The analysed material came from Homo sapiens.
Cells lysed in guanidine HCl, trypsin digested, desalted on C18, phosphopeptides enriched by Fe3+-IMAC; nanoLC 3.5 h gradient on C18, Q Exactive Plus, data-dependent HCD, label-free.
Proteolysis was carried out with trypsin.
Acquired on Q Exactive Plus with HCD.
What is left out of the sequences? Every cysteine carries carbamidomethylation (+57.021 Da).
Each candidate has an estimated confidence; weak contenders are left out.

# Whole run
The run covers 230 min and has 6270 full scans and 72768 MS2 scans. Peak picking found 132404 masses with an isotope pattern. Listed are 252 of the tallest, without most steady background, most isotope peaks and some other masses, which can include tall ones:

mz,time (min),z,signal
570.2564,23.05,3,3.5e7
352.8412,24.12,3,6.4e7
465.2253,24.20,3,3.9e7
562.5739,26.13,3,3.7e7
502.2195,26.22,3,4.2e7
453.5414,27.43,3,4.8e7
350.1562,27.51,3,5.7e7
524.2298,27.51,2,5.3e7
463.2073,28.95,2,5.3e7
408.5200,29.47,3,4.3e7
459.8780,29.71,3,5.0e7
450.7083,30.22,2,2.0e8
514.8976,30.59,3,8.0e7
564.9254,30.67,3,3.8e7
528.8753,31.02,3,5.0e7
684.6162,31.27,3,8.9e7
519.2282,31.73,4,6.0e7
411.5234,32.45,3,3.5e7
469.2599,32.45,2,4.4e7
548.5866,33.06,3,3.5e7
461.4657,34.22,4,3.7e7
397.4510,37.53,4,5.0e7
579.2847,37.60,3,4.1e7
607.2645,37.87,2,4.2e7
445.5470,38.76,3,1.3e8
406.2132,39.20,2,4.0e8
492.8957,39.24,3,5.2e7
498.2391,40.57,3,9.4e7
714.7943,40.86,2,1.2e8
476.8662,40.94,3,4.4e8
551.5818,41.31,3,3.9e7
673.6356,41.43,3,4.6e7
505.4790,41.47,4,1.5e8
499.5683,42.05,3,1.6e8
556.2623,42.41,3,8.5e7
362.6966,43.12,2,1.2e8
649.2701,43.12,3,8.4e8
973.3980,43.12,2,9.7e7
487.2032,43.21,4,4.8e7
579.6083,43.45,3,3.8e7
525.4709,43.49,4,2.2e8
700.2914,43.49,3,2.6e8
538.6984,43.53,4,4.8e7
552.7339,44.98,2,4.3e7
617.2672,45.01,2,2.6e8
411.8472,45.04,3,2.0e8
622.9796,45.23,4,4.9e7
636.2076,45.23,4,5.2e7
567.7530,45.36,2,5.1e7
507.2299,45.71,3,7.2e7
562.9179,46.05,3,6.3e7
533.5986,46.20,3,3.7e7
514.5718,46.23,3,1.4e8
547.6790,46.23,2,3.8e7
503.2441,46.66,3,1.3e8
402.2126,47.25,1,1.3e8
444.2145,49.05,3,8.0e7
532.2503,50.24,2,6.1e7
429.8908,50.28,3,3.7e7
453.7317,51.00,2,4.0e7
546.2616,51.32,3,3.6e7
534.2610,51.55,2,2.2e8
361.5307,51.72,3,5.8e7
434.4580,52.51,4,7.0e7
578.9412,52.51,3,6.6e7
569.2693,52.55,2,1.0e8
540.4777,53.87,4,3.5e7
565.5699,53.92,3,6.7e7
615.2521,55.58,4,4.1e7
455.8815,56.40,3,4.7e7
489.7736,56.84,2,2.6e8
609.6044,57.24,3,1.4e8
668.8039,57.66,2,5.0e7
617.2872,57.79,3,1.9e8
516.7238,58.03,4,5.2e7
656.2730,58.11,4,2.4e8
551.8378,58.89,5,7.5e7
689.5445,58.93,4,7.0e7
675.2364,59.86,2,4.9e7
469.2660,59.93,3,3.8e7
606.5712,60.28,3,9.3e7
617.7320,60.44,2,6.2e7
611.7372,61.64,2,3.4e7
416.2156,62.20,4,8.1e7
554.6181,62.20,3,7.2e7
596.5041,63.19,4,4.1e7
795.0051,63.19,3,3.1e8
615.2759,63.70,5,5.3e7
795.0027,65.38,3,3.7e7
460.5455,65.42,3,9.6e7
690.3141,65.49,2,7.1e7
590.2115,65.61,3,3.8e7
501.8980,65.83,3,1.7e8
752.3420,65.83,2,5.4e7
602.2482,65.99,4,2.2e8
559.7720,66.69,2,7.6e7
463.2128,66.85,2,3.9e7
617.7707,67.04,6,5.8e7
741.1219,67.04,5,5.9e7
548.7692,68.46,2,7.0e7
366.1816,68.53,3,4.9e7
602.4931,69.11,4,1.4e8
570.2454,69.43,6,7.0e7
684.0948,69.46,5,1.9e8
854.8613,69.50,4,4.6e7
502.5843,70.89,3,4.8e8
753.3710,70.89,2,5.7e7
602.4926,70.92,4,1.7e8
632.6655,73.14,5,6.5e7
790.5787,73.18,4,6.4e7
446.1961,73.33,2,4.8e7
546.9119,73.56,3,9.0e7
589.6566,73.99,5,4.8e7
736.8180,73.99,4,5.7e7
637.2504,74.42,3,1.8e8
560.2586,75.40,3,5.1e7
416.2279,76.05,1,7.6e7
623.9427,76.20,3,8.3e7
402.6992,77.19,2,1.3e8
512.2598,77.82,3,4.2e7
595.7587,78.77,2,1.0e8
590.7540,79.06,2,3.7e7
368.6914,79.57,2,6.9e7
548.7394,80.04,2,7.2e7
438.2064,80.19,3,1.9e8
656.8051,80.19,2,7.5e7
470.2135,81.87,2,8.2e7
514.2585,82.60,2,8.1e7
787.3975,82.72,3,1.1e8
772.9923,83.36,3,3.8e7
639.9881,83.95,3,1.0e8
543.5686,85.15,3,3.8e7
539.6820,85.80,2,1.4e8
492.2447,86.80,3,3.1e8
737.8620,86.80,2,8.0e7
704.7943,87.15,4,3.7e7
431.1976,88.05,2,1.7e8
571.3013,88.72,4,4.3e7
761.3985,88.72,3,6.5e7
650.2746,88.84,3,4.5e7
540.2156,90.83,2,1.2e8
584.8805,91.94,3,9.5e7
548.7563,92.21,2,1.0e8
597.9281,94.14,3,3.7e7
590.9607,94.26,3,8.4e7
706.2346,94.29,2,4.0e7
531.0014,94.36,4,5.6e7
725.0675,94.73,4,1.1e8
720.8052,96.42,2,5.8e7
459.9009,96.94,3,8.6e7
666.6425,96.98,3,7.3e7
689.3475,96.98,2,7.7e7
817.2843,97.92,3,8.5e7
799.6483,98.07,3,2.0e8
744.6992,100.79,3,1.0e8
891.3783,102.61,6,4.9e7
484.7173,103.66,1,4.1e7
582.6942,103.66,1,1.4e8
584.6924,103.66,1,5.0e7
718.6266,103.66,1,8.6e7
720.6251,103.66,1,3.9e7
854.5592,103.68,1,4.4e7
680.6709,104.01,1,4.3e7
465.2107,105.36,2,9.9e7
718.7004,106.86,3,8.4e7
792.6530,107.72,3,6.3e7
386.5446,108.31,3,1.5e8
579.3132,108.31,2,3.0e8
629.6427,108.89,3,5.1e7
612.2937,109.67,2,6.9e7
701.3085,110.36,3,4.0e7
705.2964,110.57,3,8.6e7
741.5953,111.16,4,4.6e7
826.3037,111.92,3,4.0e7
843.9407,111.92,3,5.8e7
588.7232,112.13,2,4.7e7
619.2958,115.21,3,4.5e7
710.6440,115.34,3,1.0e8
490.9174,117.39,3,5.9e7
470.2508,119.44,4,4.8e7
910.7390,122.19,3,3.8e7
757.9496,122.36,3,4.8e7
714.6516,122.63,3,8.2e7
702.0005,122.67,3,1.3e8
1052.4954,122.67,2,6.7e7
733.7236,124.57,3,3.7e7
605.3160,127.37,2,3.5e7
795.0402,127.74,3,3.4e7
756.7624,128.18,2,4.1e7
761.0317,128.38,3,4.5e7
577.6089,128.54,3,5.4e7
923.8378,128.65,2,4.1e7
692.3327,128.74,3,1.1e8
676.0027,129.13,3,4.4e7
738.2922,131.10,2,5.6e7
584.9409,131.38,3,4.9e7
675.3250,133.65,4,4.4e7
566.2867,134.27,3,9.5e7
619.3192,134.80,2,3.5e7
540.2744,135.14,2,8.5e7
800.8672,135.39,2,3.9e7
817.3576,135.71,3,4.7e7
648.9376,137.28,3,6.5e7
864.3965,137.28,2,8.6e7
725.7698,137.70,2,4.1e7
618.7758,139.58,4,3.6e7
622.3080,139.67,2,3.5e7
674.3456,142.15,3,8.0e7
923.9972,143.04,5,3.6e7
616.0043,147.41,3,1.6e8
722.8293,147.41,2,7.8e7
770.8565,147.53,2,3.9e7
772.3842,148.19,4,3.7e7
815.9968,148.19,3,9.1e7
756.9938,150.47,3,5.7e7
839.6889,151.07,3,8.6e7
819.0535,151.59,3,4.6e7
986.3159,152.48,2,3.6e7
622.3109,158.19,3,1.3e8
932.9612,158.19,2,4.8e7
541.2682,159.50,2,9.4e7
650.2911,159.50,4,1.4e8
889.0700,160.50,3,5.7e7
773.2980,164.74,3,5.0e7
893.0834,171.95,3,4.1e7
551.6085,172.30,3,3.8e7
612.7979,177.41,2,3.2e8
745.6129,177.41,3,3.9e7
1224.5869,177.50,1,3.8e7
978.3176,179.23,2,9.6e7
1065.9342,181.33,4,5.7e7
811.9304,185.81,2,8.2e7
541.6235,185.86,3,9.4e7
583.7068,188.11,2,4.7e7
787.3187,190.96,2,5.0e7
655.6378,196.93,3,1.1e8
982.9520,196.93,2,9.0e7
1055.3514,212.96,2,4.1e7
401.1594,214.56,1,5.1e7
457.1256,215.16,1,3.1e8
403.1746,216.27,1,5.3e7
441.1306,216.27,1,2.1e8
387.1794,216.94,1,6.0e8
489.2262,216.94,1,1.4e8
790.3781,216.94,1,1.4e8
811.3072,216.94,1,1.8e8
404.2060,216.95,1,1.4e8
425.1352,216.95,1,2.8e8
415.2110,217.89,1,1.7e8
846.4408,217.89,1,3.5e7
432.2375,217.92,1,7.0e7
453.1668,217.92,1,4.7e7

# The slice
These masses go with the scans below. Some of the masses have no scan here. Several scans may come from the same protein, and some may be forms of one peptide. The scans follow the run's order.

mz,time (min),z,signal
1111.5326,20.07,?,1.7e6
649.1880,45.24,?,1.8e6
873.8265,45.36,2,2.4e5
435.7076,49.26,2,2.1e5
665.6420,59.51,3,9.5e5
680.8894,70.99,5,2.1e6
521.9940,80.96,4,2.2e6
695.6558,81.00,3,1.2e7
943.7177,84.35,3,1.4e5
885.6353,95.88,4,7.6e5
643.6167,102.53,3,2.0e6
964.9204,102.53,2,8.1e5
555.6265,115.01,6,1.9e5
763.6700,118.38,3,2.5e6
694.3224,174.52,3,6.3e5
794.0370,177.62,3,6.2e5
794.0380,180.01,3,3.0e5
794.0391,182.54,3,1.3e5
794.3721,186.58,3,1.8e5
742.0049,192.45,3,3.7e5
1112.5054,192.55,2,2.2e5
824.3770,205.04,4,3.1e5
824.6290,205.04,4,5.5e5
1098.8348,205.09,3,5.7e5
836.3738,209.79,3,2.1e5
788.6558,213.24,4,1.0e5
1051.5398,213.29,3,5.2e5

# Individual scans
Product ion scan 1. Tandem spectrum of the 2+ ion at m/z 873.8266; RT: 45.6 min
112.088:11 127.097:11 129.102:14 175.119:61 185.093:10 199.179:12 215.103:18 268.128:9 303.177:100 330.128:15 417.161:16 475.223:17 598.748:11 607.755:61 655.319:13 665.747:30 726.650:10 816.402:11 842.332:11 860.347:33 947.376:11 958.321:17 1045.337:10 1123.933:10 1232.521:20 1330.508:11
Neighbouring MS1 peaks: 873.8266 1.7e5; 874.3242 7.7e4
Fragment annotation: 175.12 -> y(1) +R, 303.18 -> y(2) +Q, 475.22 -> y(4) +GD, 958.32 -> y(9), 1330.51 -> y(13), 665.75 -> y(13)²⁺, 215.10 -> b(2) +VD, 330.13 -> b(3) +D, 417.16 -> b(4) +S, 860.35 -> y(9)-H3PO4, 947.38 -> y(10)-H3PO4, 1232.52 -> y(13)-H3PO4, 185.09 -> internal SP, 112.09 -> Imm-R-NH3
Sequence: VDDSPSTSGGS[Phospho]SDGDQR
Match confidence: 50%
Not ruled out: VDDSPSTSGGSS[Phospho]DGDQR [45%]
From: Ubiquitin-conjugating enzyme E2 E2 (UBE2E2, Q96LR5)

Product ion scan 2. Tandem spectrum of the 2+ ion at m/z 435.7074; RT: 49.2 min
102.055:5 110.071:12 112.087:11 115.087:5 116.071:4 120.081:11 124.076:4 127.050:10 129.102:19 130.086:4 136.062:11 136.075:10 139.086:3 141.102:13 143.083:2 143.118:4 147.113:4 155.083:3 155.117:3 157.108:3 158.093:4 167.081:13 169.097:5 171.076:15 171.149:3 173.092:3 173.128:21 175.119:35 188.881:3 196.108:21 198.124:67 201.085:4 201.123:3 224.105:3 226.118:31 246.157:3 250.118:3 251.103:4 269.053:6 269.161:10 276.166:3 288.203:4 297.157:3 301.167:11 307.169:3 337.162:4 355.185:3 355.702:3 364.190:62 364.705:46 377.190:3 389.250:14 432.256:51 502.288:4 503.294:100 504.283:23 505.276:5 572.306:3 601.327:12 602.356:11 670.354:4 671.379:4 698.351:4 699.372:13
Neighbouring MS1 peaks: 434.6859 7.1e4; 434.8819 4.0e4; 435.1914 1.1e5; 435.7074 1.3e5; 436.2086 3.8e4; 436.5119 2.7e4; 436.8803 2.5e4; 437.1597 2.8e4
Fragment annotation: 175.12 -> y(1) +R, 432.26 -> y(4) +GTV, 503.29 -> y(5) +A, 602.36 -> y(6) +V, 269.05 -> b(2) +TS[Phospho], 157.11 -> y(1)-H2O, 158.09 -> y(1)-NH3, 671.38 -> y(7)-H3PO4, 171.08 -> b(2)-H3PO4, 112.09 -> Imm-R-NH3
Sequence: TS[Phospho]VAGTVR
Match confidence: 90%
Not ruled out: T[Phospho]SVAGTVR [10%]
From: NAD-dependent protein deacetylase sirtuin-1 (SIRT1, Q96EB6)

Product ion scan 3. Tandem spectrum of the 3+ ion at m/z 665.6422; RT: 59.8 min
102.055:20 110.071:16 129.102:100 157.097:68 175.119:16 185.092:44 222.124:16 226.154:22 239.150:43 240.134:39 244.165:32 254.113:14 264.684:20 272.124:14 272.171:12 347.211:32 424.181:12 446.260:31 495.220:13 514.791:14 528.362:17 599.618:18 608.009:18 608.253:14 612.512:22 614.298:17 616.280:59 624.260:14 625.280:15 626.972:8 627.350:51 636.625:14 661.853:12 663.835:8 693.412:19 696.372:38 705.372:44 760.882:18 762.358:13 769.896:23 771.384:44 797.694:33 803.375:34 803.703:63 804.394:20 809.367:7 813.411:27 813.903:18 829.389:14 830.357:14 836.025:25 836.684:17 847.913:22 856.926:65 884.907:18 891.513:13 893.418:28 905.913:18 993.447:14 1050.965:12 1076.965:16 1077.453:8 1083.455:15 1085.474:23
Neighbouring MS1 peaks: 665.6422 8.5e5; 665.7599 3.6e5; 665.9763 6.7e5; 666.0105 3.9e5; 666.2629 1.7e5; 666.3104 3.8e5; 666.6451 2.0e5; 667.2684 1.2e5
Fragment annotation: 175.12 -> y(1) +R, 272.17 -> y(2) +P, 693.41 -> y(6), 347.21 -> y(6)²⁺, 891.51 -> y(8) +PT, 446.26 -> y(8)²⁺, 514.79 -> y(9)²⁺ +H, 627.35 -> y(11)²⁺ +PQ, 905.91 -> y(16)²⁺, 636.63 -> y(17)³⁺ +P, 185.09 -> b(2) +SP, 272.12 -> b(3) +S, 661.85 -> y(12)-H3PO4²⁺, 705.37 -> y(13)-H3PO4²⁺, 769.90 -> y(14)-H3PO4²⁺, 813.41 -> y(15)-H3PO4²⁺, 856.93 -> y(16)-H3PO4²⁺, 254.11 -> b(3)-H2O, 157.10 -> a(2), 102.06 -> Imm-E, 110.07 -> Imm-H
Sequence: SPSSESS[Phospho]PQHPTPPARPR
Match confidence: 98%
From: Dual specificity mitogen-activated protein kinase kinase 7 (MAP2K7, O14733)

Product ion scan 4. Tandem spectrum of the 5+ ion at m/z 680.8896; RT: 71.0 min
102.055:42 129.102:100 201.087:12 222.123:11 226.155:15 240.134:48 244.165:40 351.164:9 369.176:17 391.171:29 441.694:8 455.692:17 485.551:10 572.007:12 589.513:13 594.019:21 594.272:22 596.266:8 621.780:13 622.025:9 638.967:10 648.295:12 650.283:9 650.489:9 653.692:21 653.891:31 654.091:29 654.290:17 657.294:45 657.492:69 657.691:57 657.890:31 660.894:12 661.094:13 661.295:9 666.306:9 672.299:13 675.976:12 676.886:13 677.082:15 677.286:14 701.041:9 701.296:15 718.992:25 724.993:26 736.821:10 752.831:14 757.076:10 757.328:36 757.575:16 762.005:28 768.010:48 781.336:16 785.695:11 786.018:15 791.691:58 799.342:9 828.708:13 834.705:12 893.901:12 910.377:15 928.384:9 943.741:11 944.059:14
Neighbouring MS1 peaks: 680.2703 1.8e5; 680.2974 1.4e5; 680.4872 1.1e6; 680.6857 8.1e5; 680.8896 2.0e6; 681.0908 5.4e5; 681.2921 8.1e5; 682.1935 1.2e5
Fragment annotation: -
Sequence: not identified

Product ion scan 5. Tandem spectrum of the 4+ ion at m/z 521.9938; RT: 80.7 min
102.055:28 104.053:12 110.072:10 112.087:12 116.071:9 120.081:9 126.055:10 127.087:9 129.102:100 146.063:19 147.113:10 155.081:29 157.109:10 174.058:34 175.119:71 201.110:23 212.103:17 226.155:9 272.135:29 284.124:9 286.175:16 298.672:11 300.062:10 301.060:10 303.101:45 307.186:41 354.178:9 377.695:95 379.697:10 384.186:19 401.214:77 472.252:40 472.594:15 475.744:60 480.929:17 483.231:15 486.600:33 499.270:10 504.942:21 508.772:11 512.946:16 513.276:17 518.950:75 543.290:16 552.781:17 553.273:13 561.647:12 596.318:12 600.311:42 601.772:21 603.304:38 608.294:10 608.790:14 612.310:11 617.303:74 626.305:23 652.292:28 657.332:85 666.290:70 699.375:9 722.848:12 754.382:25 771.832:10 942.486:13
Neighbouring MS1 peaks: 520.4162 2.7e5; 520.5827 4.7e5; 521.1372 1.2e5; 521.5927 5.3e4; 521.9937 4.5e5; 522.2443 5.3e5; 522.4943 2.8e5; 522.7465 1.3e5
Fragment annotation: 175.12 -> y(1) +R, 401.21 -> y(3) +PE, 201.11 -> y(3)²⁺, 472.25 -> y(4) +A, 543.29 -> y(5) +A, 600.31 -> y(6) +G, 657.33 -> y(7) +G, 754.38 -> y(8) +P, 377.70 -> y(8)²⁺, 272.14 -> b(2) +RD, 483.23 -> b(5) +GPG, 596.32 -> b(6) +L, 601.77 -> b(11)²⁺, 666.29 -> b(12)²⁺ +E, 771.83 -> b(15)²⁺ +PGG, 157.11 -> y(1)-H2O, 384.19 -> y(3)-NH3, 354.18 -> b(7)-H2O²⁺, 475.74 -> b(9)-H3PO4²⁺, 552.78 -> b(11)-H3PO4²⁺, 617.30 -> b(12)-H3PO4²⁺, 722.85 -> b(15)-H3PO4²⁺, 127.09 -> internal GP-CO, 155.08 -> internal GP, 212.10 -> internal GPG, 284.12 -> internal PGE, 102.06 -> Imm-E, 112.09 -> Imm-R-NH3
Sequence: RDGPGLERS[Phospho]PGEPGGAAPER
Match confidence: 99%
From: NAD-dependent protein deacetylase sirtuin-1 (SIRT1, Q96EB6)

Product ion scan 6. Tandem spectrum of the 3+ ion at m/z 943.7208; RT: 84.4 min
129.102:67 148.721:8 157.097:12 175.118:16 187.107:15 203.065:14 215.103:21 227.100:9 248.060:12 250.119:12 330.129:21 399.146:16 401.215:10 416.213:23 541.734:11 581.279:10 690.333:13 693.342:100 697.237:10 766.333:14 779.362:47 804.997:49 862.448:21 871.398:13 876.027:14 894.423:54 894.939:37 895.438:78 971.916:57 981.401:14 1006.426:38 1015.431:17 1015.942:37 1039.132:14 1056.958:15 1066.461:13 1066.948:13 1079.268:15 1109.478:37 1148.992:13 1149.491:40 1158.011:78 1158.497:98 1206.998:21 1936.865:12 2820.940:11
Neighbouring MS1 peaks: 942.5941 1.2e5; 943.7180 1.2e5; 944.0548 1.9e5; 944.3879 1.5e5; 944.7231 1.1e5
Fragment annotation: 175.12 -> y(1) +R, 401.22 -> y(3) +PE, 693.34 -> y(11)²⁺, 779.36 -> y(13)²⁺ +GD, 1207.00 -> y(22)²⁺, 215.10 -> b(2) +VD, 330.13 -> b(3) +D, 871.40 -> y(15)-H3PO4²⁺, 1109.48 -> y(21)-H3PO4²⁺, 1158.01 -> y(22)-H3PO4²⁺, 399.15 -> b(4)-H2O, 187.11 -> a(2)
Sequence: VDDSPSTSGGSS[Phospho]DGDQRESVQQEPER
Match confidence: 75%
Not ruled out: VDDSPSTSGGS[Phospho]SDGDQRESVQQEPER [15%]
From: Ubiquitin-conjugating enzyme E2 E2 (UBE2E2, Q96LR5)

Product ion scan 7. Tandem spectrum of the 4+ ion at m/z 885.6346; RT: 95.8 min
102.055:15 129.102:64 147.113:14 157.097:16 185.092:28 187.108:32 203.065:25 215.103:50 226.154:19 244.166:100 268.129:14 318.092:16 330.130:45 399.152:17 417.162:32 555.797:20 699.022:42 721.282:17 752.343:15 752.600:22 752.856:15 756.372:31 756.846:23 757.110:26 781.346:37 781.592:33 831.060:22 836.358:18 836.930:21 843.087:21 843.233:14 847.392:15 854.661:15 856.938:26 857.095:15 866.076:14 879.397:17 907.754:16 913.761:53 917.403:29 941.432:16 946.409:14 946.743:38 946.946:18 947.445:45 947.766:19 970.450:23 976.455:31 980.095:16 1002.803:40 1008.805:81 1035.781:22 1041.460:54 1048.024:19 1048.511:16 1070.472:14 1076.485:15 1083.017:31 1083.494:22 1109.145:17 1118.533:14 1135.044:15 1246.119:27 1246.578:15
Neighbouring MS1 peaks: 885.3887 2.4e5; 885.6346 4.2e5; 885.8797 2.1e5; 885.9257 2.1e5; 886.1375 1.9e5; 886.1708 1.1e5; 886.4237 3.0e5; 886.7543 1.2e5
Fragment annotation: 147.11 -> y(1) +K, 244.17 -> y(2) +P, 555.80 -> y(9)²⁺, 1048.02 -> y(17)²⁺, 699.02 -> y(17)³⁺, 756.37 -> y(19)³⁺ +GD, 946.41 -> y(25)³⁺, 980.10 -> y(26)³⁺ +T, 1041.46 -> y(28)³⁺ +PS, 1070.47 -> y(29)³⁺ +S, 215.10 -> b(2) +VD, 330.13 -> b(3) +D, 417.16 -> b(4) +S, 129.10 -> y(1)-H2O, 226.15 -> y(2)-H2O, 399.15 -> b(4)-H2O, 187.11 -> a(2), 318.09 -> internal DDS, 102.06 -> Imm-E, 946.74 -> y(25)³⁺ 13C
Sequence: VDDSPSTS[Phospho]GGSSDGDQRESVQQEPEREQVQPK via the M+1 peak
Match confidence: 25%
Not ruled out: VDDSPSTSGGSS[Phospho]DGDQRESVQQEPEREQVQPK via the M+1 peak [15%]; VDDSPSTSGGS[Phospho]SDGDQRESVQQEPEREQVQPK via the M+1 peak [15%]; VDDSPS[Phospho]TSGGSSDGDQRESVQQEPEREQVQPK via the M+1 peak [10%]
From: Ubiquitin-conjugating enzyme E2 E2 (UBE2E2, Q96LR5), if the peptide is right

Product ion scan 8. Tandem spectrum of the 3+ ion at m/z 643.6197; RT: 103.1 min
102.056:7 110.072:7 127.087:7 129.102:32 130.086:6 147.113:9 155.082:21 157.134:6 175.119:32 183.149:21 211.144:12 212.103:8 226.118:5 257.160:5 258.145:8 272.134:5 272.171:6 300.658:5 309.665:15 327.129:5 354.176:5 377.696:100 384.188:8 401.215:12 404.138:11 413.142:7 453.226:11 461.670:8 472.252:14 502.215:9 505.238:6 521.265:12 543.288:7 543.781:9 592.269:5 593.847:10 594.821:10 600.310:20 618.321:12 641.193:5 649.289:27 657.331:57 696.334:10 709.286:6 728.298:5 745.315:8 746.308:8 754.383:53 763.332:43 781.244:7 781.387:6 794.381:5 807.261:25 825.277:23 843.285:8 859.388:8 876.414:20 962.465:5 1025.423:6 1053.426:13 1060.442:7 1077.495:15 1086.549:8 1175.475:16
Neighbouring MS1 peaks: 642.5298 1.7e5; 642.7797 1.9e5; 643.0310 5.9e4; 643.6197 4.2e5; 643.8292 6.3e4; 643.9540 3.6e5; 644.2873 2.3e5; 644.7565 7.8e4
Against scan 5, this peptide measures about 156.11 Da lighter. The peaks in common include that scan's y(1), y(3), y(4), y(5), y(6), y(7), y(8) and y(8)²⁺. Shifted by that mass: scan 5's b(5) to 327.13 (b(4) here).
Fragment annotation: 175.12 -> y(1) +R, 401.22 -> y(3) +PE, 472.25 -> y(4) +A, 543.29 -> y(5) +A, 600.31 -> y(6) +G, 300.66 -> y(6)²⁺, 657.33 -> y(7) +G, 754.38 -> y(8) +P, 377.70 -> y(8)²⁺, 327.13 -> b(4), 1175.48 -> b(11), 384.19 -> y(3)-NH3, 696.33 -> y(14)-H3PO4²⁺, 781.39 -> y(16)-H3PO4²⁺, 354.18 -> b(7)-H2O²⁺, 794.38 -> b(8)-H3PO4, 1077.50 -> b(11)-H3PO4, 127.09 -> internal GP-CO, 155.08 -> internal GP, 212.10 -> internal GPG, 102.06 -> Imm-E
Sequence: DGPGLERS[Phospho]PGEPGGAAPER
Match confidence: 99%
From: NAD-dependent protein deacetylase sirtuin-1 (SIRT1, Q96EB6)

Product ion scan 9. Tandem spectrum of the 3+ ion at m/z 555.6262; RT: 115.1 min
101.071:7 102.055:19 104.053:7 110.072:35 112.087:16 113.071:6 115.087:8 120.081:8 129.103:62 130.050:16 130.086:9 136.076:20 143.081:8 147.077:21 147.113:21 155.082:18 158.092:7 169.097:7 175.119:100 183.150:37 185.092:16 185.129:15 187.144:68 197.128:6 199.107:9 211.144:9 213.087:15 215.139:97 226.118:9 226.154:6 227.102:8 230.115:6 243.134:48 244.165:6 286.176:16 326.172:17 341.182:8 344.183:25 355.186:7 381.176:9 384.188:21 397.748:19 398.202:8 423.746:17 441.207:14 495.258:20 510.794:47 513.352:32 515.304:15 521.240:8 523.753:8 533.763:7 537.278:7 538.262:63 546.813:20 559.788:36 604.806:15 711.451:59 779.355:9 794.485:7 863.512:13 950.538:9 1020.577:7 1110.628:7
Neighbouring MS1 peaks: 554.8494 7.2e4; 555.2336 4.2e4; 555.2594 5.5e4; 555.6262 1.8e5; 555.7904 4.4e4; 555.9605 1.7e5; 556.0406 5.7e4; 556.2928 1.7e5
Fragment annotation: 147.11 -> y(1) +K, 513.35 -> y(4) +PIR, 711.45 -> y(6) +PT, 533.76 -> y(9)²⁺ +SST[Phospho], 604.81 -> y(11)²⁺ +AA, 243.13 -> b(2) +IE, 344.18 -> b(3) +T, 129.10 -> y(1)-H2O, 130.09 -> y(1)-NH3, 794.49 -> y(7)-H3PO4, 397.75 -> y(7)-H3PO4²⁺, 1110.63 -> y(11)-H3PO4, 326.17 -> b(3)-H2O, 215.14 -> a(2), 230.12 -> internal AAS, 286.18 -> internal TIA, 102.06 -> Imm-E, 112.09 -> Imm-R-NH3
Sequence: IETIAASST[Phospho]PTPIRK
Match confidence: 95%
From: Arf-GAP with GTPase, ANK repeat and PH domain-containing protein 3 (AGAP3, Q96P47)

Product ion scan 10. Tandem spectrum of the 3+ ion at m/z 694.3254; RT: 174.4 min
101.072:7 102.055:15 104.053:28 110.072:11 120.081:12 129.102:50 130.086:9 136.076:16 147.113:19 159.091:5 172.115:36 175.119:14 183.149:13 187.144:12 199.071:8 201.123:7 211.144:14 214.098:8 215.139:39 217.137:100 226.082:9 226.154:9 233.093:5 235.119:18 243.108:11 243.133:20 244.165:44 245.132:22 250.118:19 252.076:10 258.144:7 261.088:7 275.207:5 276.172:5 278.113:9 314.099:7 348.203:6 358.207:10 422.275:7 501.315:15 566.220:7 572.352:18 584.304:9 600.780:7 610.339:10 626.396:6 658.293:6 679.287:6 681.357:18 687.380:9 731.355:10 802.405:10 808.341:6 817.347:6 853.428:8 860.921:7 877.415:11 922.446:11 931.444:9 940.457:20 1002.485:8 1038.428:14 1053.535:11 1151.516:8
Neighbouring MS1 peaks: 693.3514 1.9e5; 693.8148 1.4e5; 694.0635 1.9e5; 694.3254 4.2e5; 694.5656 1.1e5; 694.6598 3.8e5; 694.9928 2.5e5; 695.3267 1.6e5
Fragment annotation: 147.11 -> y(1) +K, 275.21 -> y(2) +K, 422.28 -> y(3) +F, 610.34 -> y(5) +GM, 1038.43 -> y(9), 1151.52 -> y(10) +L, 245.13 -> b(2) +ML, 817.35 -> b(7), 129.10 -> y(1)-H2O, 130.09 -> y(1)-NH3, 853.43 -> y(8)-H3PO4, 940.46 -> y(9)-H3PO4, 1053.54 -> y(10)-H3PO4, 217.14 -> a(2), 101.07 -> Imm-Q, 102.06 -> Imm-E, 104.05 -> Imm-M, 120.08 -> Imm-F
Sequence: MLENQNSLLSSSS[Phospho]GMFKK
Match confidence: 30%
Not ruled out: MLENQNSLLSSS[Phospho]SGMFKK [30%]; MLENQNSLLSS[Phospho]SSGMFKK [25%]; MLENQNSLLS[Phospho]SSSGMFKK [5%]
From: Monocarboxylate transporter 10 (SLC16A10, Q8TF71)

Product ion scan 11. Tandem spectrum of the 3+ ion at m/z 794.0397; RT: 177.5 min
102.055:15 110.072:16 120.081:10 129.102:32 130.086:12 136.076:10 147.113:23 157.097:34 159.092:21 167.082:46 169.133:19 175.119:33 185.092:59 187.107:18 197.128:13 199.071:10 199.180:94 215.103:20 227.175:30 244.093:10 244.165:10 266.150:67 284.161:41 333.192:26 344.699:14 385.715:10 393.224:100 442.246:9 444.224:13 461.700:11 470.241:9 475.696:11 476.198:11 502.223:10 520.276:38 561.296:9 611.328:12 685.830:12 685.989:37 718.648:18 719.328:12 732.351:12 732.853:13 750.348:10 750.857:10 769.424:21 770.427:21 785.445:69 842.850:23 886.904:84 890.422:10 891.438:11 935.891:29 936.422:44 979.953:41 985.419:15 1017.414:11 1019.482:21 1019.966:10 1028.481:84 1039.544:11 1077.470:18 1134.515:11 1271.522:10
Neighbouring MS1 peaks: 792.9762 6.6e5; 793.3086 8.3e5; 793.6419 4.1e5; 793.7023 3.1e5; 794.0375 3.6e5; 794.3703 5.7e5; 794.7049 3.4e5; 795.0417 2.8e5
Fragment annotation: 175.12 -> y(1) +R, 344.70 -> y(5)²⁺, 785.45 -> y(6) +P, 393.22 -> y(6)²⁺, 842.85 -> y(15)²⁺, 935.89 -> y(16)²⁺ +W, 985.42 -> y(17)²⁺ +V, 1077.47 -> y(19)²⁺ +PS, 718.65 -> y(19)³⁺, 227.18 -> b(2) +LL, 1039.54 -> y(10)-H3PO4, 520.28 -> y(10)-H3PO4²⁺, 685.83 -> y(13)-H3PO4²⁺, 750.35 -> y(14)-H3PO4²⁺, 886.90 -> y(16)-H3PO4²⁺, 979.95 -> y(18)-H3PO4²⁺, 1028.48 -> y(19)-H3PO4²⁺, 199.18 -> a(2), 157.10 -> internal PS-CO, 167.08 -> internal PS-H2O, 185.09 -> internal PS, 187.11 -> internal SV, 244.09 -> internal DGA, 266.15 -> internal PSV-H2O, 284.16 -> internal PSV, 470.24 -> internal PSVW, 611.33 -> internal PPPYR, 102.06 -> Imm-E, 136.08 -> Imm-Y, 159.09 -> Imm-W
Sequence: LLPSVWSESEDGAGS[Phospho]PPPYRR
Match confidence: 98%
From: Methyl-CpG-binding domain protein 1 (MBD1, Q9UIS9)

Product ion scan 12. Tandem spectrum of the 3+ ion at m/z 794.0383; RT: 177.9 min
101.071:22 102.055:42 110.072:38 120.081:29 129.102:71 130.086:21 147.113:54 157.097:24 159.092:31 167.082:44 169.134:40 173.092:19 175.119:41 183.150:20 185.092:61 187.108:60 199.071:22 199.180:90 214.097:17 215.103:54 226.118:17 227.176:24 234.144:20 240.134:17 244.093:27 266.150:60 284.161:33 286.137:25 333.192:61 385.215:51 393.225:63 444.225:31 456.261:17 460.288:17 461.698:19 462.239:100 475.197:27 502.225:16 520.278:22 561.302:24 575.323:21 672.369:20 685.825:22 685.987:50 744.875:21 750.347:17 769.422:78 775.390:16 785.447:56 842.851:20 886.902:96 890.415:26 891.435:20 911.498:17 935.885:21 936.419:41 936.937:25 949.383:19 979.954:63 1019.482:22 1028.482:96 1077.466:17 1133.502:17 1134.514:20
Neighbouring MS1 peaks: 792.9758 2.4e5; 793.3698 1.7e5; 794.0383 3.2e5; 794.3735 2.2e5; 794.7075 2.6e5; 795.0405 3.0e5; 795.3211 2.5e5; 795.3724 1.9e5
Same precursor as scan 11 and at about the same time. The peaks in common include that scan's b(2), y(1), y(6), y(6)²⁺, y(15)²⁺, y(16)²⁺ and y(19)²⁺.
Fragment annotation: 175.12 -> y(1) +R, 785.45 -> y(6), 393.23 -> y(6)²⁺, 842.85 -> y(15)²⁺, 935.89 -> y(16)²⁺ +W, 1077.47 -> y(19)²⁺ +PSV, 227.18 -> b(2) +LL, 520.28 -> y(10)-H3PO4²⁺, 685.83 -> y(13)-H3PO4²⁺, 750.35 -> y(14)-H3PO4²⁺, 886.90 -> y(16)-H3PO4²⁺, 979.95 -> y(18)-H3PO4²⁺, 1028.48 -> y(19)-H3PO4²⁺, 199.18 -> a(2), 244.09 -> internal DGA, 266.15 -> internal PSV-H2O, 284.16 -> internal PSV, 102.06 -> Imm-E, 159.09 -> Imm-W
Sequence: LLPSVWSESEDGAGS[Phospho]PPPYRR
Match confidence: 98%
From: Methyl-CpG-binding domain protein 1 (MBD1, Q9UIS9)

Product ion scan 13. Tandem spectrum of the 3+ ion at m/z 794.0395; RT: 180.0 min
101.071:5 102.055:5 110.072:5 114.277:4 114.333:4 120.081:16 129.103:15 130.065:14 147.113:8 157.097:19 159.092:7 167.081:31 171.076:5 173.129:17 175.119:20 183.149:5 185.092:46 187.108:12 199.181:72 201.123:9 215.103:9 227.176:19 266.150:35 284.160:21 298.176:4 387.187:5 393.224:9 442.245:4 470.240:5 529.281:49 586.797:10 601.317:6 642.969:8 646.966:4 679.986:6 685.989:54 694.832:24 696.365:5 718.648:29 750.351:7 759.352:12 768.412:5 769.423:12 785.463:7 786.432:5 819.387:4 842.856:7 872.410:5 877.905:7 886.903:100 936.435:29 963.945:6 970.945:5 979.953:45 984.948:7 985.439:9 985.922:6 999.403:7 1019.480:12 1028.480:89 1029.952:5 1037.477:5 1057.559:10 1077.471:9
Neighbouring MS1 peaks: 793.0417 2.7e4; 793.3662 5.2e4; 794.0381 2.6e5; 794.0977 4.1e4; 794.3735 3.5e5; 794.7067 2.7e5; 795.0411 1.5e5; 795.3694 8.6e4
Same precursor as scan 11, but 2 min later. A modification may sit on another residue here, which would move the fragments between the two sites. The peaks in common include scan 11's b(2), y(1), y(6)²⁺, y(15)²⁺, y(19)²⁺ and y(19)³⁺.
Fragment annotation: 175.12 -> y(1) +R, 393.22 -> y(6)²⁺, 1057.56 -> y(10), 529.28 -> y(10)²⁺, 586.80 -> y(11)²⁺ +D, 694.83 -> y(13)²⁺ +SE, 759.35 -> y(14)²⁺ +E, 842.86 -> y(15)²⁺ +S[Phospho], 1077.47 -> y(19)²⁺, 718.65 -> y(19)³⁺, 227.18 -> b(2) +LL, 768.41 -> y(6)-NH3, 750.35 -> y(14)-H2O²⁺, 886.90 -> y(16)-H3PO4²⁺, 936.44 -> y(17)-H3PO4²⁺, 979.95 -> y(18)-H3PO4²⁺, 1028.48 -> y(19)-H3PO4²⁺, 199.18 -> a(2), 157.10 -> internal PS-CO, 167.08 -> internal PS-H2O, 185.09 -> internal PS, 187.11 -> internal SV, 266.15 -> internal PSV-H2O, 284.16 -> internal PSV, 298.18 -> internal LPS, 470.24 -> internal PSVW, 102.06 -> Imm-E, 159.09 -> Imm-W
Sequence: LLPSVWS[Phospho]ESEDGAGSPPPYRR
Match confidence: 98%
From: Methyl-CpG-binding domain protein 1 (MBD1, Q9UIS9)

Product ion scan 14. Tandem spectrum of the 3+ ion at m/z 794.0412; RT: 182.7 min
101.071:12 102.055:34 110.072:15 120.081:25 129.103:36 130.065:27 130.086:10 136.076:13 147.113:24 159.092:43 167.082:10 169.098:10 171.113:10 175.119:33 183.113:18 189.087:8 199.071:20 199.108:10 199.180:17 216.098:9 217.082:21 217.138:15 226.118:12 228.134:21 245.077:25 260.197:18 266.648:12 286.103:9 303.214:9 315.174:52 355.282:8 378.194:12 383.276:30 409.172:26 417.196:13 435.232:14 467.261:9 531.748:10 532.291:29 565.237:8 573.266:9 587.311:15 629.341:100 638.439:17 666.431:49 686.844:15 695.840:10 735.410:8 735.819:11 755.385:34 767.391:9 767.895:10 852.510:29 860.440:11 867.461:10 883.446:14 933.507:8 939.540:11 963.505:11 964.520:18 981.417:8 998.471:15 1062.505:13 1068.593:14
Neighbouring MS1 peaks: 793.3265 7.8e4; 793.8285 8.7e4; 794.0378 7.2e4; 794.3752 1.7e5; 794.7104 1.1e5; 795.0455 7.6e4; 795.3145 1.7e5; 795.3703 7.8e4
Fragment annotation: 175.12 -> y(1) +R, 435.23 -> y(3) +PY, 532.29 -> y(4) +P, 266.65 -> y(4)²⁺, 629.34 -> y(5) +P, 315.17 -> y(5)²⁺, 981.42 -> y(9), 383.28 -> b(3) +RLL, 666.43 -> b(6) +PSV, 852.51 -> b(7) +W, 939.54 -> b(8) +S, 1068.59 -> b(9) +E, 755.39 -> y(7)-H3PO4, 378.19 -> y(7)-H3PO4²⁺, 883.45 -> y(9)-H3PO4, 998.47 -> y(10)-H3PO4, 355.28 -> a(3), 638.44 -> a(6), 189.09 -> internal SE-CO, 199.07 -> internal SE-H2O, 217.08 -> internal SE, 245.08 -> internal ED, 102.06 -> Imm-E, 136.08 -> Imm-Y, 159.09 -> Imm-W
Sequence: RLLPSVWSESEDGAGS[Phospho]PPPYR
Match confidence: 99%
From: Methyl-CpG-binding domain protein 1 (MBD1, Q9UIS9)

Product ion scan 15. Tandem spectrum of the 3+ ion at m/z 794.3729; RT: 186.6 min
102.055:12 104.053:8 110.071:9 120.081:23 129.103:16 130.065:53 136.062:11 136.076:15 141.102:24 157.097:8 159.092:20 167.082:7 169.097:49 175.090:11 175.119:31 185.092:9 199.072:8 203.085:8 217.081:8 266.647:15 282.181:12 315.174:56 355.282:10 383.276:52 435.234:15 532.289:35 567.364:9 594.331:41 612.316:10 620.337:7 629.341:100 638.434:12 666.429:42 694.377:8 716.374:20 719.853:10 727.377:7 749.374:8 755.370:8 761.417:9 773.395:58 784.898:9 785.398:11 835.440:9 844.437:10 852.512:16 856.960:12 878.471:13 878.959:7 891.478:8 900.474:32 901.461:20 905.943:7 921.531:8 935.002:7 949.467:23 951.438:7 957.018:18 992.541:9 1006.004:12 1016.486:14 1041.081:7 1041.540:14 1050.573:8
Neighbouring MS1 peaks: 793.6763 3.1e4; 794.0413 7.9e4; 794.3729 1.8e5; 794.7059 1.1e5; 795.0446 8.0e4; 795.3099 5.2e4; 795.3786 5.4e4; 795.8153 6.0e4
Fragment annotation: 175.12 -> y(1) +R, 435.23 -> y(3) +PY, 532.29 -> y(4) +P, 266.65 -> y(4)²⁺, 629.34 -> y(5) +P, 315.17 -> y(5)²⁺, 716.37 -> y(6) +S, 773.40 -> y(7) +G, 844.44 -> y(8) +A, 901.46 -> y(9) +G, 1016.49 -> y(10) +D, 383.28 -> b(3) +RLL, 567.36 -> b(5) +PS, 666.43 -> b(6) +V, 852.51 -> b(7) +W, 612.32 -> y(5)-NH3, 921.53 -> b(8)-H3PO4, 1050.57 -> b(9)-H3PO4, 719.85 -> b(13)-H3PO4²⁺, 355.28 -> a(3), 638.43 -> a(6), 157.10 -> internal PS-CO, 167.08 -> internal PS-H2O, 185.09 -> internal PS, 199.07 -> internal ES-H2O, 217.08 -> internal ES, 102.06 -> Imm-E, 136.08 -> Imm-Y, 159.09 -> Imm-W
Sequence: RLLPSVWS[Phospho]ESEDGAGSPPPYR via the M+1 peak
Match confidence: 80%
Not ruled out: RLLPSVWSES[Phospho]EDGAGSPPPYR via the M+1 peak [20%]
From: Methyl-CpG-binding domain protein 1 (MBD1, Q9UIS9)

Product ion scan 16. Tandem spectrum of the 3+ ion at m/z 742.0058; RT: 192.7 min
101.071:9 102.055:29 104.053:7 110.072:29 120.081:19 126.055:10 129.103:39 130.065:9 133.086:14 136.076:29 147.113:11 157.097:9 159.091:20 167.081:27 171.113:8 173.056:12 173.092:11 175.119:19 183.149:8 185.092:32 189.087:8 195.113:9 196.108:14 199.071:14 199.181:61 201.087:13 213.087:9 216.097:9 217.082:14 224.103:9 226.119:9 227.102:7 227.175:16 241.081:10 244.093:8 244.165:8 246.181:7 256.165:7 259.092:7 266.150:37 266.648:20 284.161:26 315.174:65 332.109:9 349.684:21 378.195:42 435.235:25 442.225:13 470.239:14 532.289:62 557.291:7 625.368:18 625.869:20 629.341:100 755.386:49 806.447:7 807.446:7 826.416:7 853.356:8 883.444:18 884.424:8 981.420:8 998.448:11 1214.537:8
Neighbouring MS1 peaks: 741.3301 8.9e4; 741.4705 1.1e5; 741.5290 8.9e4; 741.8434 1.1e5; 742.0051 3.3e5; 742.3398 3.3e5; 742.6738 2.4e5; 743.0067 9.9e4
Against scan 12, this peptide measures about 156.10 Da lighter. Recurring here: scan 12's b(2) and y(1). Shifted by that mass, divided by the ion's charge: scan 12's y(6) to 629.34 (y(5) here), y(6)²⁺ to 315.17 (y(5)²⁺ here).
Fragment annotation: 175.12 -> y(1) +R, 435.24 -> y(3) +PY, 532.29 -> y(4) +P, 266.65 -> y(4)²⁺, 629.34 -> y(5) +P, 315.17 -> y(5)²⁺, 853.36 -> y(7) +GS[Phospho], 981.42 -> y(9) +GA, 227.18 -> b(2) +LL, 349.68 -> y(6)-H3PO4²⁺, 755.39 -> y(7)-H3PO4, 378.20 -> y(7)-H3PO4²⁺, 826.42 -> y(8)-H3PO4, 883.44 -> y(9)-H3PO4, 442.23 -> y(9)-H3PO4²⁺, 1214.54 -> y(12)-H3PO4, 199.18 -> a(2), 157.10 -> internal PS-CO, 167.08 -> internal PS-H2O, 173.06 -> internal DG, 185.09 -> internal PS, 189.09 -> internal SE-CO, 195.11 -> internal PP, 199.07 -> internal SE-H2O, 217.08 -> internal SE, 244.09 -> internal DGA, 266.15 -> internal PSV-H2O, 284.16 -> internal PSV, 332.11 -> internal SED, 470.24 -> internal PSVW, 102.06 -> Imm-E, 136.08 -> Imm-Y, 159.09 -> Imm-W
Sequence: LLPSVWSESEDGAGS[Phospho]PPPYR
Match confidence: 99%
From: Methyl-CpG-binding domain protein 1 (MBD1, Q9UIS9)

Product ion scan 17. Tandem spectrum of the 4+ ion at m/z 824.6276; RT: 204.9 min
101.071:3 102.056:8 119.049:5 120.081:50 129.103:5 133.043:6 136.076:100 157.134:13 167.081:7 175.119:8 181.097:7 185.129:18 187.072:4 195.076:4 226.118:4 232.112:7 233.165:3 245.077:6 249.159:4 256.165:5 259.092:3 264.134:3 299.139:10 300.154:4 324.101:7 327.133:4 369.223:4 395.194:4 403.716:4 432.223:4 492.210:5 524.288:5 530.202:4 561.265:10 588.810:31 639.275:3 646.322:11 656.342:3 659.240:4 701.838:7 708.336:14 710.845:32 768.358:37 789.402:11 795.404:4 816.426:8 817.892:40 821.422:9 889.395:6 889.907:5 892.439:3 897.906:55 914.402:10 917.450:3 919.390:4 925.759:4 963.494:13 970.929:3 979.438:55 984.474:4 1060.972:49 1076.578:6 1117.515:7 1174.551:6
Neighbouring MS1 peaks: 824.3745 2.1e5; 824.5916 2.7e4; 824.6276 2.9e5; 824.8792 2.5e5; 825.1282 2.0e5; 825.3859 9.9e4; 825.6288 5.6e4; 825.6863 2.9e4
Fragment annotation: 175.12 -> y(1) +R, 403.72 -> y(6)²⁺, 524.29 -> y(8)²⁺ +LQ, 588.81 -> y(9)²⁺ +E, 646.32 -> y(10)²⁺ +D, 710.85 -> y(11)²⁺ +E, 768.36 -> y(12)²⁺ +D, 817.89 -> y(13)²⁺ +V, 897.91 -> y(14)²⁺ +C, 979.44 -> y(15)²⁺ +Y, 1060.97 -> y(16)²⁺ +Y, 1117.52 -> y(17)²⁺ +I, 925.76 -> y(22)³⁺, 185.13 -> b(2) +AL, 256.17 -> b(3) +A, 914.40 -> b(9), 1174.55 -> b(11) +FI, 789.40 -> y(6)-NH3, 917.45 -> y(7)-NH3, 701.84 -> y(11)-H2O²⁺, 889.40 -> y(14)-NH3²⁺, 970.93 -> y(15)-NH3²⁺, 816.43 -> b(9)-H3PO4, 963.49 -> b(10)-H3PO4, 1076.58 -> b(11)-H3PO4, 157.13 -> a(2), 226.12 -> internal QP, 245.08 -> internal DE, 299.14 -> internal YY-CO, 324.10 -> internal YC, 327.13 -> internal YY, 395.19 -> internal PPAE, 530.20 -> internal PS[Phospho]PPA, 659.24 -> internal PS[Phospho]PPAE, 101.07 -> Imm-Q, 102.06 -> Imm-E, 120.08 -> Imm-F, 133.04 -> Imm-C(cam), 136.08 -> Imm-Y
Sequence: ALAPS[Phospho]PPAEFIYYCVDEDELQPYTNRR via the M+1 peak
Match confidence: 99%
From: Methyl-CpG-binding domain protein 1 (MBD1, Q9UIS9)

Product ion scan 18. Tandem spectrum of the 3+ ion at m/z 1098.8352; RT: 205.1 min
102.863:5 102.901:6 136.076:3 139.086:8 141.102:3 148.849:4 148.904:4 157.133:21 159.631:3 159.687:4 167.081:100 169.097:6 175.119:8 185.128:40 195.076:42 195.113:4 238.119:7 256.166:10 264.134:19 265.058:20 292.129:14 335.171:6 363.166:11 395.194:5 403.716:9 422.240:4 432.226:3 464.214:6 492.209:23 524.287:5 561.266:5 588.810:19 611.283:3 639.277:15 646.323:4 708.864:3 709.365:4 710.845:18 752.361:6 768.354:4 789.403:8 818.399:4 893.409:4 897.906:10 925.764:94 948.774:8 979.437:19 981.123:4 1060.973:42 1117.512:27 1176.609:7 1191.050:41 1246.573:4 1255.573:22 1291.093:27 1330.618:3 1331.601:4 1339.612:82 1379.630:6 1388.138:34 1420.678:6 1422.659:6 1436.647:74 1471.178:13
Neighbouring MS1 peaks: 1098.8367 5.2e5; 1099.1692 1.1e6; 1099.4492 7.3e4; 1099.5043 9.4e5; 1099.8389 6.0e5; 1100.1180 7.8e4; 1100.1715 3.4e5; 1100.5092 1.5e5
Fragment annotation: 175.12 -> y(1) +R, 403.72 -> y(6)²⁺, 524.29 -> y(8)²⁺ +LQ, 1176.61 -> y(9) +E, 588.81 -> y(9)²⁺, 646.32 -> y(10)²⁺ +D, 1420.68 -> y(11) +E, 710.85 -> y(11)²⁺, 768.35 -> y(12)²⁺ +D, 897.91 -> y(14)²⁺ +CV, 979.44 -> y(15)²⁺ +Y, 1060.97 -> y(16)²⁺ +Y, 1117.51 -> y(17)²⁺ +I, 1191.05 -> y(18)²⁺ +F, 1255.57 -> y(19)²⁺ +E, 1291.09 -> y(20)²⁺ +A, 1339.61 -> y(21)²⁺ +P, 1388.14 -> y(22)²⁺ +P, 185.13 -> b(2) +AL, 256.17 -> b(3) +A, 789.40 -> y(6)-NH3, 1246.57 -> y(19)-H2O²⁺, 1330.62 -> y(21)-H2O²⁺, 1379.63 -> y(22)-NH3²⁺, 1422.66 -> y(23)-H3PO4²⁺, 1471.18 -> y(24)-H3PO4²⁺, 422.24 -> b(5)-H3PO4, 157.13 -> a(2), 141.10 -> internal AP-CO, 169.10 -> internal AP, 195.11 -> internal PP, 265.06 -> internal PS[Phospho], 395.19 -> internal PPAE, 136.08 -> Imm-Y
Sequence: ALAPS[Phospho]PPAEFIYYCVDEDELQPYTNRR
Match confidence: 99%
From: Methyl-CpG-binding domain protein 1 (MBD1, Q9UIS9)

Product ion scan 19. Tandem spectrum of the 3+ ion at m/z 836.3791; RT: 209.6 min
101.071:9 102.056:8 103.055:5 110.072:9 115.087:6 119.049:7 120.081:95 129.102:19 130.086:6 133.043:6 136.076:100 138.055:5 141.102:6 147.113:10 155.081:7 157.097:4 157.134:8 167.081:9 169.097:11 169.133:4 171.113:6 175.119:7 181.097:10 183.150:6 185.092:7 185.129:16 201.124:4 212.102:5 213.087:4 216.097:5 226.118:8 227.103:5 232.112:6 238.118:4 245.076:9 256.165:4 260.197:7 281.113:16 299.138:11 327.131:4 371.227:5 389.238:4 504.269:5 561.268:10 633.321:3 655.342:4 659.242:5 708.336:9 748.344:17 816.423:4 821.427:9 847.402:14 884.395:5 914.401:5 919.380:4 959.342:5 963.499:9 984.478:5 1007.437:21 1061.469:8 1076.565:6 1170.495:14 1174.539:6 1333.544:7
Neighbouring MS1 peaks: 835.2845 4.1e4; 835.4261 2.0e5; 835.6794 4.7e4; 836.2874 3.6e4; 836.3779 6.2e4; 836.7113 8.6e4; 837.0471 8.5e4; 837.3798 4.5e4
Fragment annotation: 147.11 -> y(1) +K, 260.20 -> y(2) +L, 389.24 -> y(3) +E, 504.27 -> y(4) +D, 748.34 -> y(6) +DE, 847.40 -> y(7) +V, 1007.44 -> y(8) +C, 1170.50 -> y(9) +Y, 1333.54 -> y(10) +Y, 185.13 -> b(2) +AL, 256.17 -> b(3) +A, 914.40 -> b(9), 1061.47 -> b(10) +F, 1174.54 -> b(11) +I, 129.10 -> y(1)-H2O, 130.09 -> y(1)-NH3, 371.23 -> y(3)-H2O, 816.42 -> b(9)-H3PO4, 963.50 -> b(10)-H3PO4, 1076.57 -> b(11)-H3PO4, 157.13 -> a(2), 141.10 -> internal AP-CO, 169.10 -> internal AP, 245.08 -> internal DE, 299.14 -> internal YY-CO, 327.13 -> internal YY, 655.34 -> internal PPAEFI, 659.24 -> internal PS[Phospho]PPAE, 102.06 -> Imm-E, 120.08 -> Imm-F, 133.04 -> Imm-C(cam), 136.08 -> Imm-Y
Sequence: ALAPS[Phospho]PPAEFIYYCVDEDELK
Match confidence: 99%
From: a variant or close relative of Methyl-CpG-binding domain protein 1 (MBD1, Q9UIS9)

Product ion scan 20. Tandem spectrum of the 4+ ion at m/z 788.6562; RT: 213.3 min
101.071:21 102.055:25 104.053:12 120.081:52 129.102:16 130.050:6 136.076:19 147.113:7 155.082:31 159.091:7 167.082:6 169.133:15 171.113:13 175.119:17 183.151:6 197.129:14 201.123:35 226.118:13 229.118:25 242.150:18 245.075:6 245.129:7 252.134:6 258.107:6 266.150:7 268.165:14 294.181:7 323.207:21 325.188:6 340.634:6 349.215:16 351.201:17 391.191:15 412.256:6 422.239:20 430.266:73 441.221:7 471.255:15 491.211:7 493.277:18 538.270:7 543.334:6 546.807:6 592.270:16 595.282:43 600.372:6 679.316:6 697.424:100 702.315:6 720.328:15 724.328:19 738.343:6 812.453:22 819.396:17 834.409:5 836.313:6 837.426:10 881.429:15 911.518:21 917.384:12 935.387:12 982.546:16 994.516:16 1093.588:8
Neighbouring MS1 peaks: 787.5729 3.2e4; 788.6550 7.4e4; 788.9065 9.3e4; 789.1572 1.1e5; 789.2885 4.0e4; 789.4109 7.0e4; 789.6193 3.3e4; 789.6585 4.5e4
Fragment annotation: 147.11 -> y(1) +K, 430.27 -> y(4) +PSV, 600.37 -> y(6) +GL, 697.42 -> y(7) +P, 349.22 -> y(7)²⁺, 812.45 -> y(8) +D, 911.52 -> y(9) +V, 982.55 -> y(10) +A, 258.11 -> b(3) +EGA, 836.31 -> b(8), 935.39 -> b(9) +V, 129.10 -> y(1)-H2O, 412.26 -> y(4)-H2O, 1093.59 -> y(11)-NH3, 546.81 -> y(11)-H2O²⁺, 738.34 -> b(8)-H3PO4, 917.38 -> b(9)-H2O, 102.06 -> a(1), 242.15 -> internal VAA, 252.13 -> internal PGP, 268.17 -> internal PVA, 325.19 -> internal PVQ, 351.20 -> internal VPGP, 422.24 -> internal PGPVA, 493.28 -> internal PGPVAA, 101.07 -> Imm-Q
Sequence: EGASS[Phospho]PVQVPGPVAASTEALLQAVDPGLPSVK
Match confidence: 70%
Not ruled out: EGAS[Phospho]SPVQVPGPVAASTEALLQAVDPGLPSVK [20%]
From: a variant or close relative of Methyl-CpG-binding domain protein 1 (MBD1, Q9UIS9)

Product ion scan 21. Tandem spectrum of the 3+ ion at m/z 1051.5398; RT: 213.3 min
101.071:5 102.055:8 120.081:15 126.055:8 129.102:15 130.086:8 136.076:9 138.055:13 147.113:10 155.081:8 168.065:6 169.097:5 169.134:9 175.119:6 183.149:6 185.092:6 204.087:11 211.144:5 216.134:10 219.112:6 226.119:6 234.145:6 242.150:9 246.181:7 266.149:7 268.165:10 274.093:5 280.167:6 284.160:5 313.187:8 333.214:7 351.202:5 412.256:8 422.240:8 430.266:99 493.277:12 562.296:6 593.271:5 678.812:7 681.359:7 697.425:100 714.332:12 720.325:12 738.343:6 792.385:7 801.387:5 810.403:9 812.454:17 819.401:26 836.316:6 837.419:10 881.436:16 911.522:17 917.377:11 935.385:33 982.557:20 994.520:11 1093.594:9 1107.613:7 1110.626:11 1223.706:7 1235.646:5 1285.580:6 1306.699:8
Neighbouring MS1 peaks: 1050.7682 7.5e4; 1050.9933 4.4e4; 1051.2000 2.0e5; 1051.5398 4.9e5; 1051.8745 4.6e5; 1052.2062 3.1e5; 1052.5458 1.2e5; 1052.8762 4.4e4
Fragment annotation: 147.11 -> y(1) +K, 246.18 -> y(2) +V, 333.21 -> y(3) +S, 430.27 -> y(4) +P, 697.43 -> y(7) +PGL, 812.45 -> y(8) +D, 911.52 -> y(9) +V, 982.56 -> y(10) +A, 1110.63 -> y(11) +Q, 1223.71 -> y(12) +L, 836.32 -> b(8), 935.39 -> b(9) +V, 1285.58 -> b(13), 129.10 -> y(1)-H2O, 130.09 -> y(1)-NH3, 412.26 -> y(4)-H2O, 1093.59 -> y(11)-NH3, 738.34 -> b(8)-H3PO4, 837.42 -> b(9)-H3PO4, 917.38 -> b(9)-H2O, 102.06 -> a(1), 155.08 -> internal PG, 183.15 -> internal LP-CO, 185.09 -> internal PS, 211.14 -> internal LP, 242.15 -> internal LQ, 266.15 -> internal PSV-H2O, 268.17 -> internal PVA, 284.16 -> internal PSV, 313.19 -> internal LQA, 351.20 -> internal VPGP, 422.24 -> internal PGPVA, 493.28 -> internal PGPVAA, 101.07 -> Imm-Q
Sequence: EGASS[Phospho]PVQVPGPVAASTEALLQAVDPGLPSVK via the M+1 peak
Match confidence: 70%
Not ruled out: EGAS[Phospho]SPVQVPGPVAASTEALLQAVDPGLPSVK via the M+1 peak [20%]
From: a variant or close relative of Methyl-CpG-binding domain protein 1 (MBD1, Q9UIS9)

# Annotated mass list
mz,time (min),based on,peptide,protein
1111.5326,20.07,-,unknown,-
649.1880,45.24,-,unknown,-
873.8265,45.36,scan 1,VDDSPSTSGGS[Phospho]SDGDQR (site uncertain),UBE2E2
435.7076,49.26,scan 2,TS[Phospho]VAGTVR (site uncertain),SIRT1
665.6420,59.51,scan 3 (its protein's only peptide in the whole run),SPSSESS[Phospho]PQHPTPPARPR,MAP2K7 (rests on one peptide)
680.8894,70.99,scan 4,unknown,-
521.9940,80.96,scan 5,RDGPGLERS[Phospho]PGEPGGAAPER,SIRT1
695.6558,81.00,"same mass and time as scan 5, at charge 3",RDGPGLERS[Phospho]PGEPGGAAPER,SIRT1
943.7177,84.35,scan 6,VDDSPSTSGGSS[Phospho]DGDQRESVQQEPER (site uncertain),UBE2E2
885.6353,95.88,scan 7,VDDSPSTS[Phospho]GGSSDGDQRESVQQEPEREQVQPK via the M+1 peak (only a guess),"UBE2E2, if the peptide is right"
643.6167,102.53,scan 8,DGPGLERS[Phospho]PGEPGGAAPER,SIRT1
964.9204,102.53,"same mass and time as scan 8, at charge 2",DGPGLERS[Phospho]PGEPGGAAPER,SIRT1
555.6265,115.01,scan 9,IETIAASST[Phospho]PTPIRK,AGAP3
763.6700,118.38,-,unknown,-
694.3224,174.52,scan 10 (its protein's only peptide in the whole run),MLENQNSLLSSSS[Phospho]GMFKK (site uncertain),SLC16A10 (rests on one peptide)
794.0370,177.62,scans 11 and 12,LLPSVWSESEDGAGS[Phospho]PPPYRR,MBD1
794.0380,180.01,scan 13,LLPSVWS[Phospho]ESEDGAGSPPPYRR,MBD1
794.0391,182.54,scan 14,RLLPSVWSESEDGAGS[Phospho]PPPYR,MBD1
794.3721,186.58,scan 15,RLLPSVWS[Phospho]ESEDGAGSPPPYR via the M+1 peak (site uncertain),MBD1
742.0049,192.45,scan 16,LLPSVWSESEDGAGS[Phospho]PPPYR,MBD1
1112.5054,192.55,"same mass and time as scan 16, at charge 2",LLPSVWSESEDGAGS[Phospho]PPPYR,MBD1
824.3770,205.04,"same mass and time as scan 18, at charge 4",ALAPS[Phospho]PPAEFIYYCVDEDELQPYTNRR,MBD1
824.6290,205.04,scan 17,ALAPS[Phospho]PPAEFIYYCVDEDELQPYTNRR via the M+1 peak,MBD1
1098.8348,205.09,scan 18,ALAPS[Phospho]PPAEFIYYCVDEDELQPYTNRR,MBD1
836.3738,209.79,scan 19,ALAPS[Phospho]PPAEFIYYCVDEDELK,a variant or close relative of MBD1
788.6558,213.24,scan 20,EGASS[Phospho]PVQVPGPVAASTEALLQAVDPGLPSVK (site uncertain),a variant or close relative of MBD1
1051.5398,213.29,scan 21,EGASS[Phospho]PVQVPGPVAASTEALLQAVDPGLPSVK via the M+1 peak (site uncertain),a variant or close relative of MBD1

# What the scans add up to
- Scans 1 and 6: 2 peptides of Ubiquitin-conjugating enzyme E2 E2 (UBE2E2, Q96LR5). These scans cover residues 8-33 of its 201 residues. Scan 7 may belong here too.
- Scans 2, 5 and 8: 3 peptides of NAD-dependent protein deacetylase sirtuin-1 (SIRT1, Q96EB6). These scans cover residues 39-58 and 614-621 of its 747 residues.
- Scans 11, 12, 13, 14, 15, 16, 17, 18, 19, 20 and 21: 6 peptides of Methyl-CpG-binding domain protein 1 (MBD1, Q9UIS9) or of its close relatives.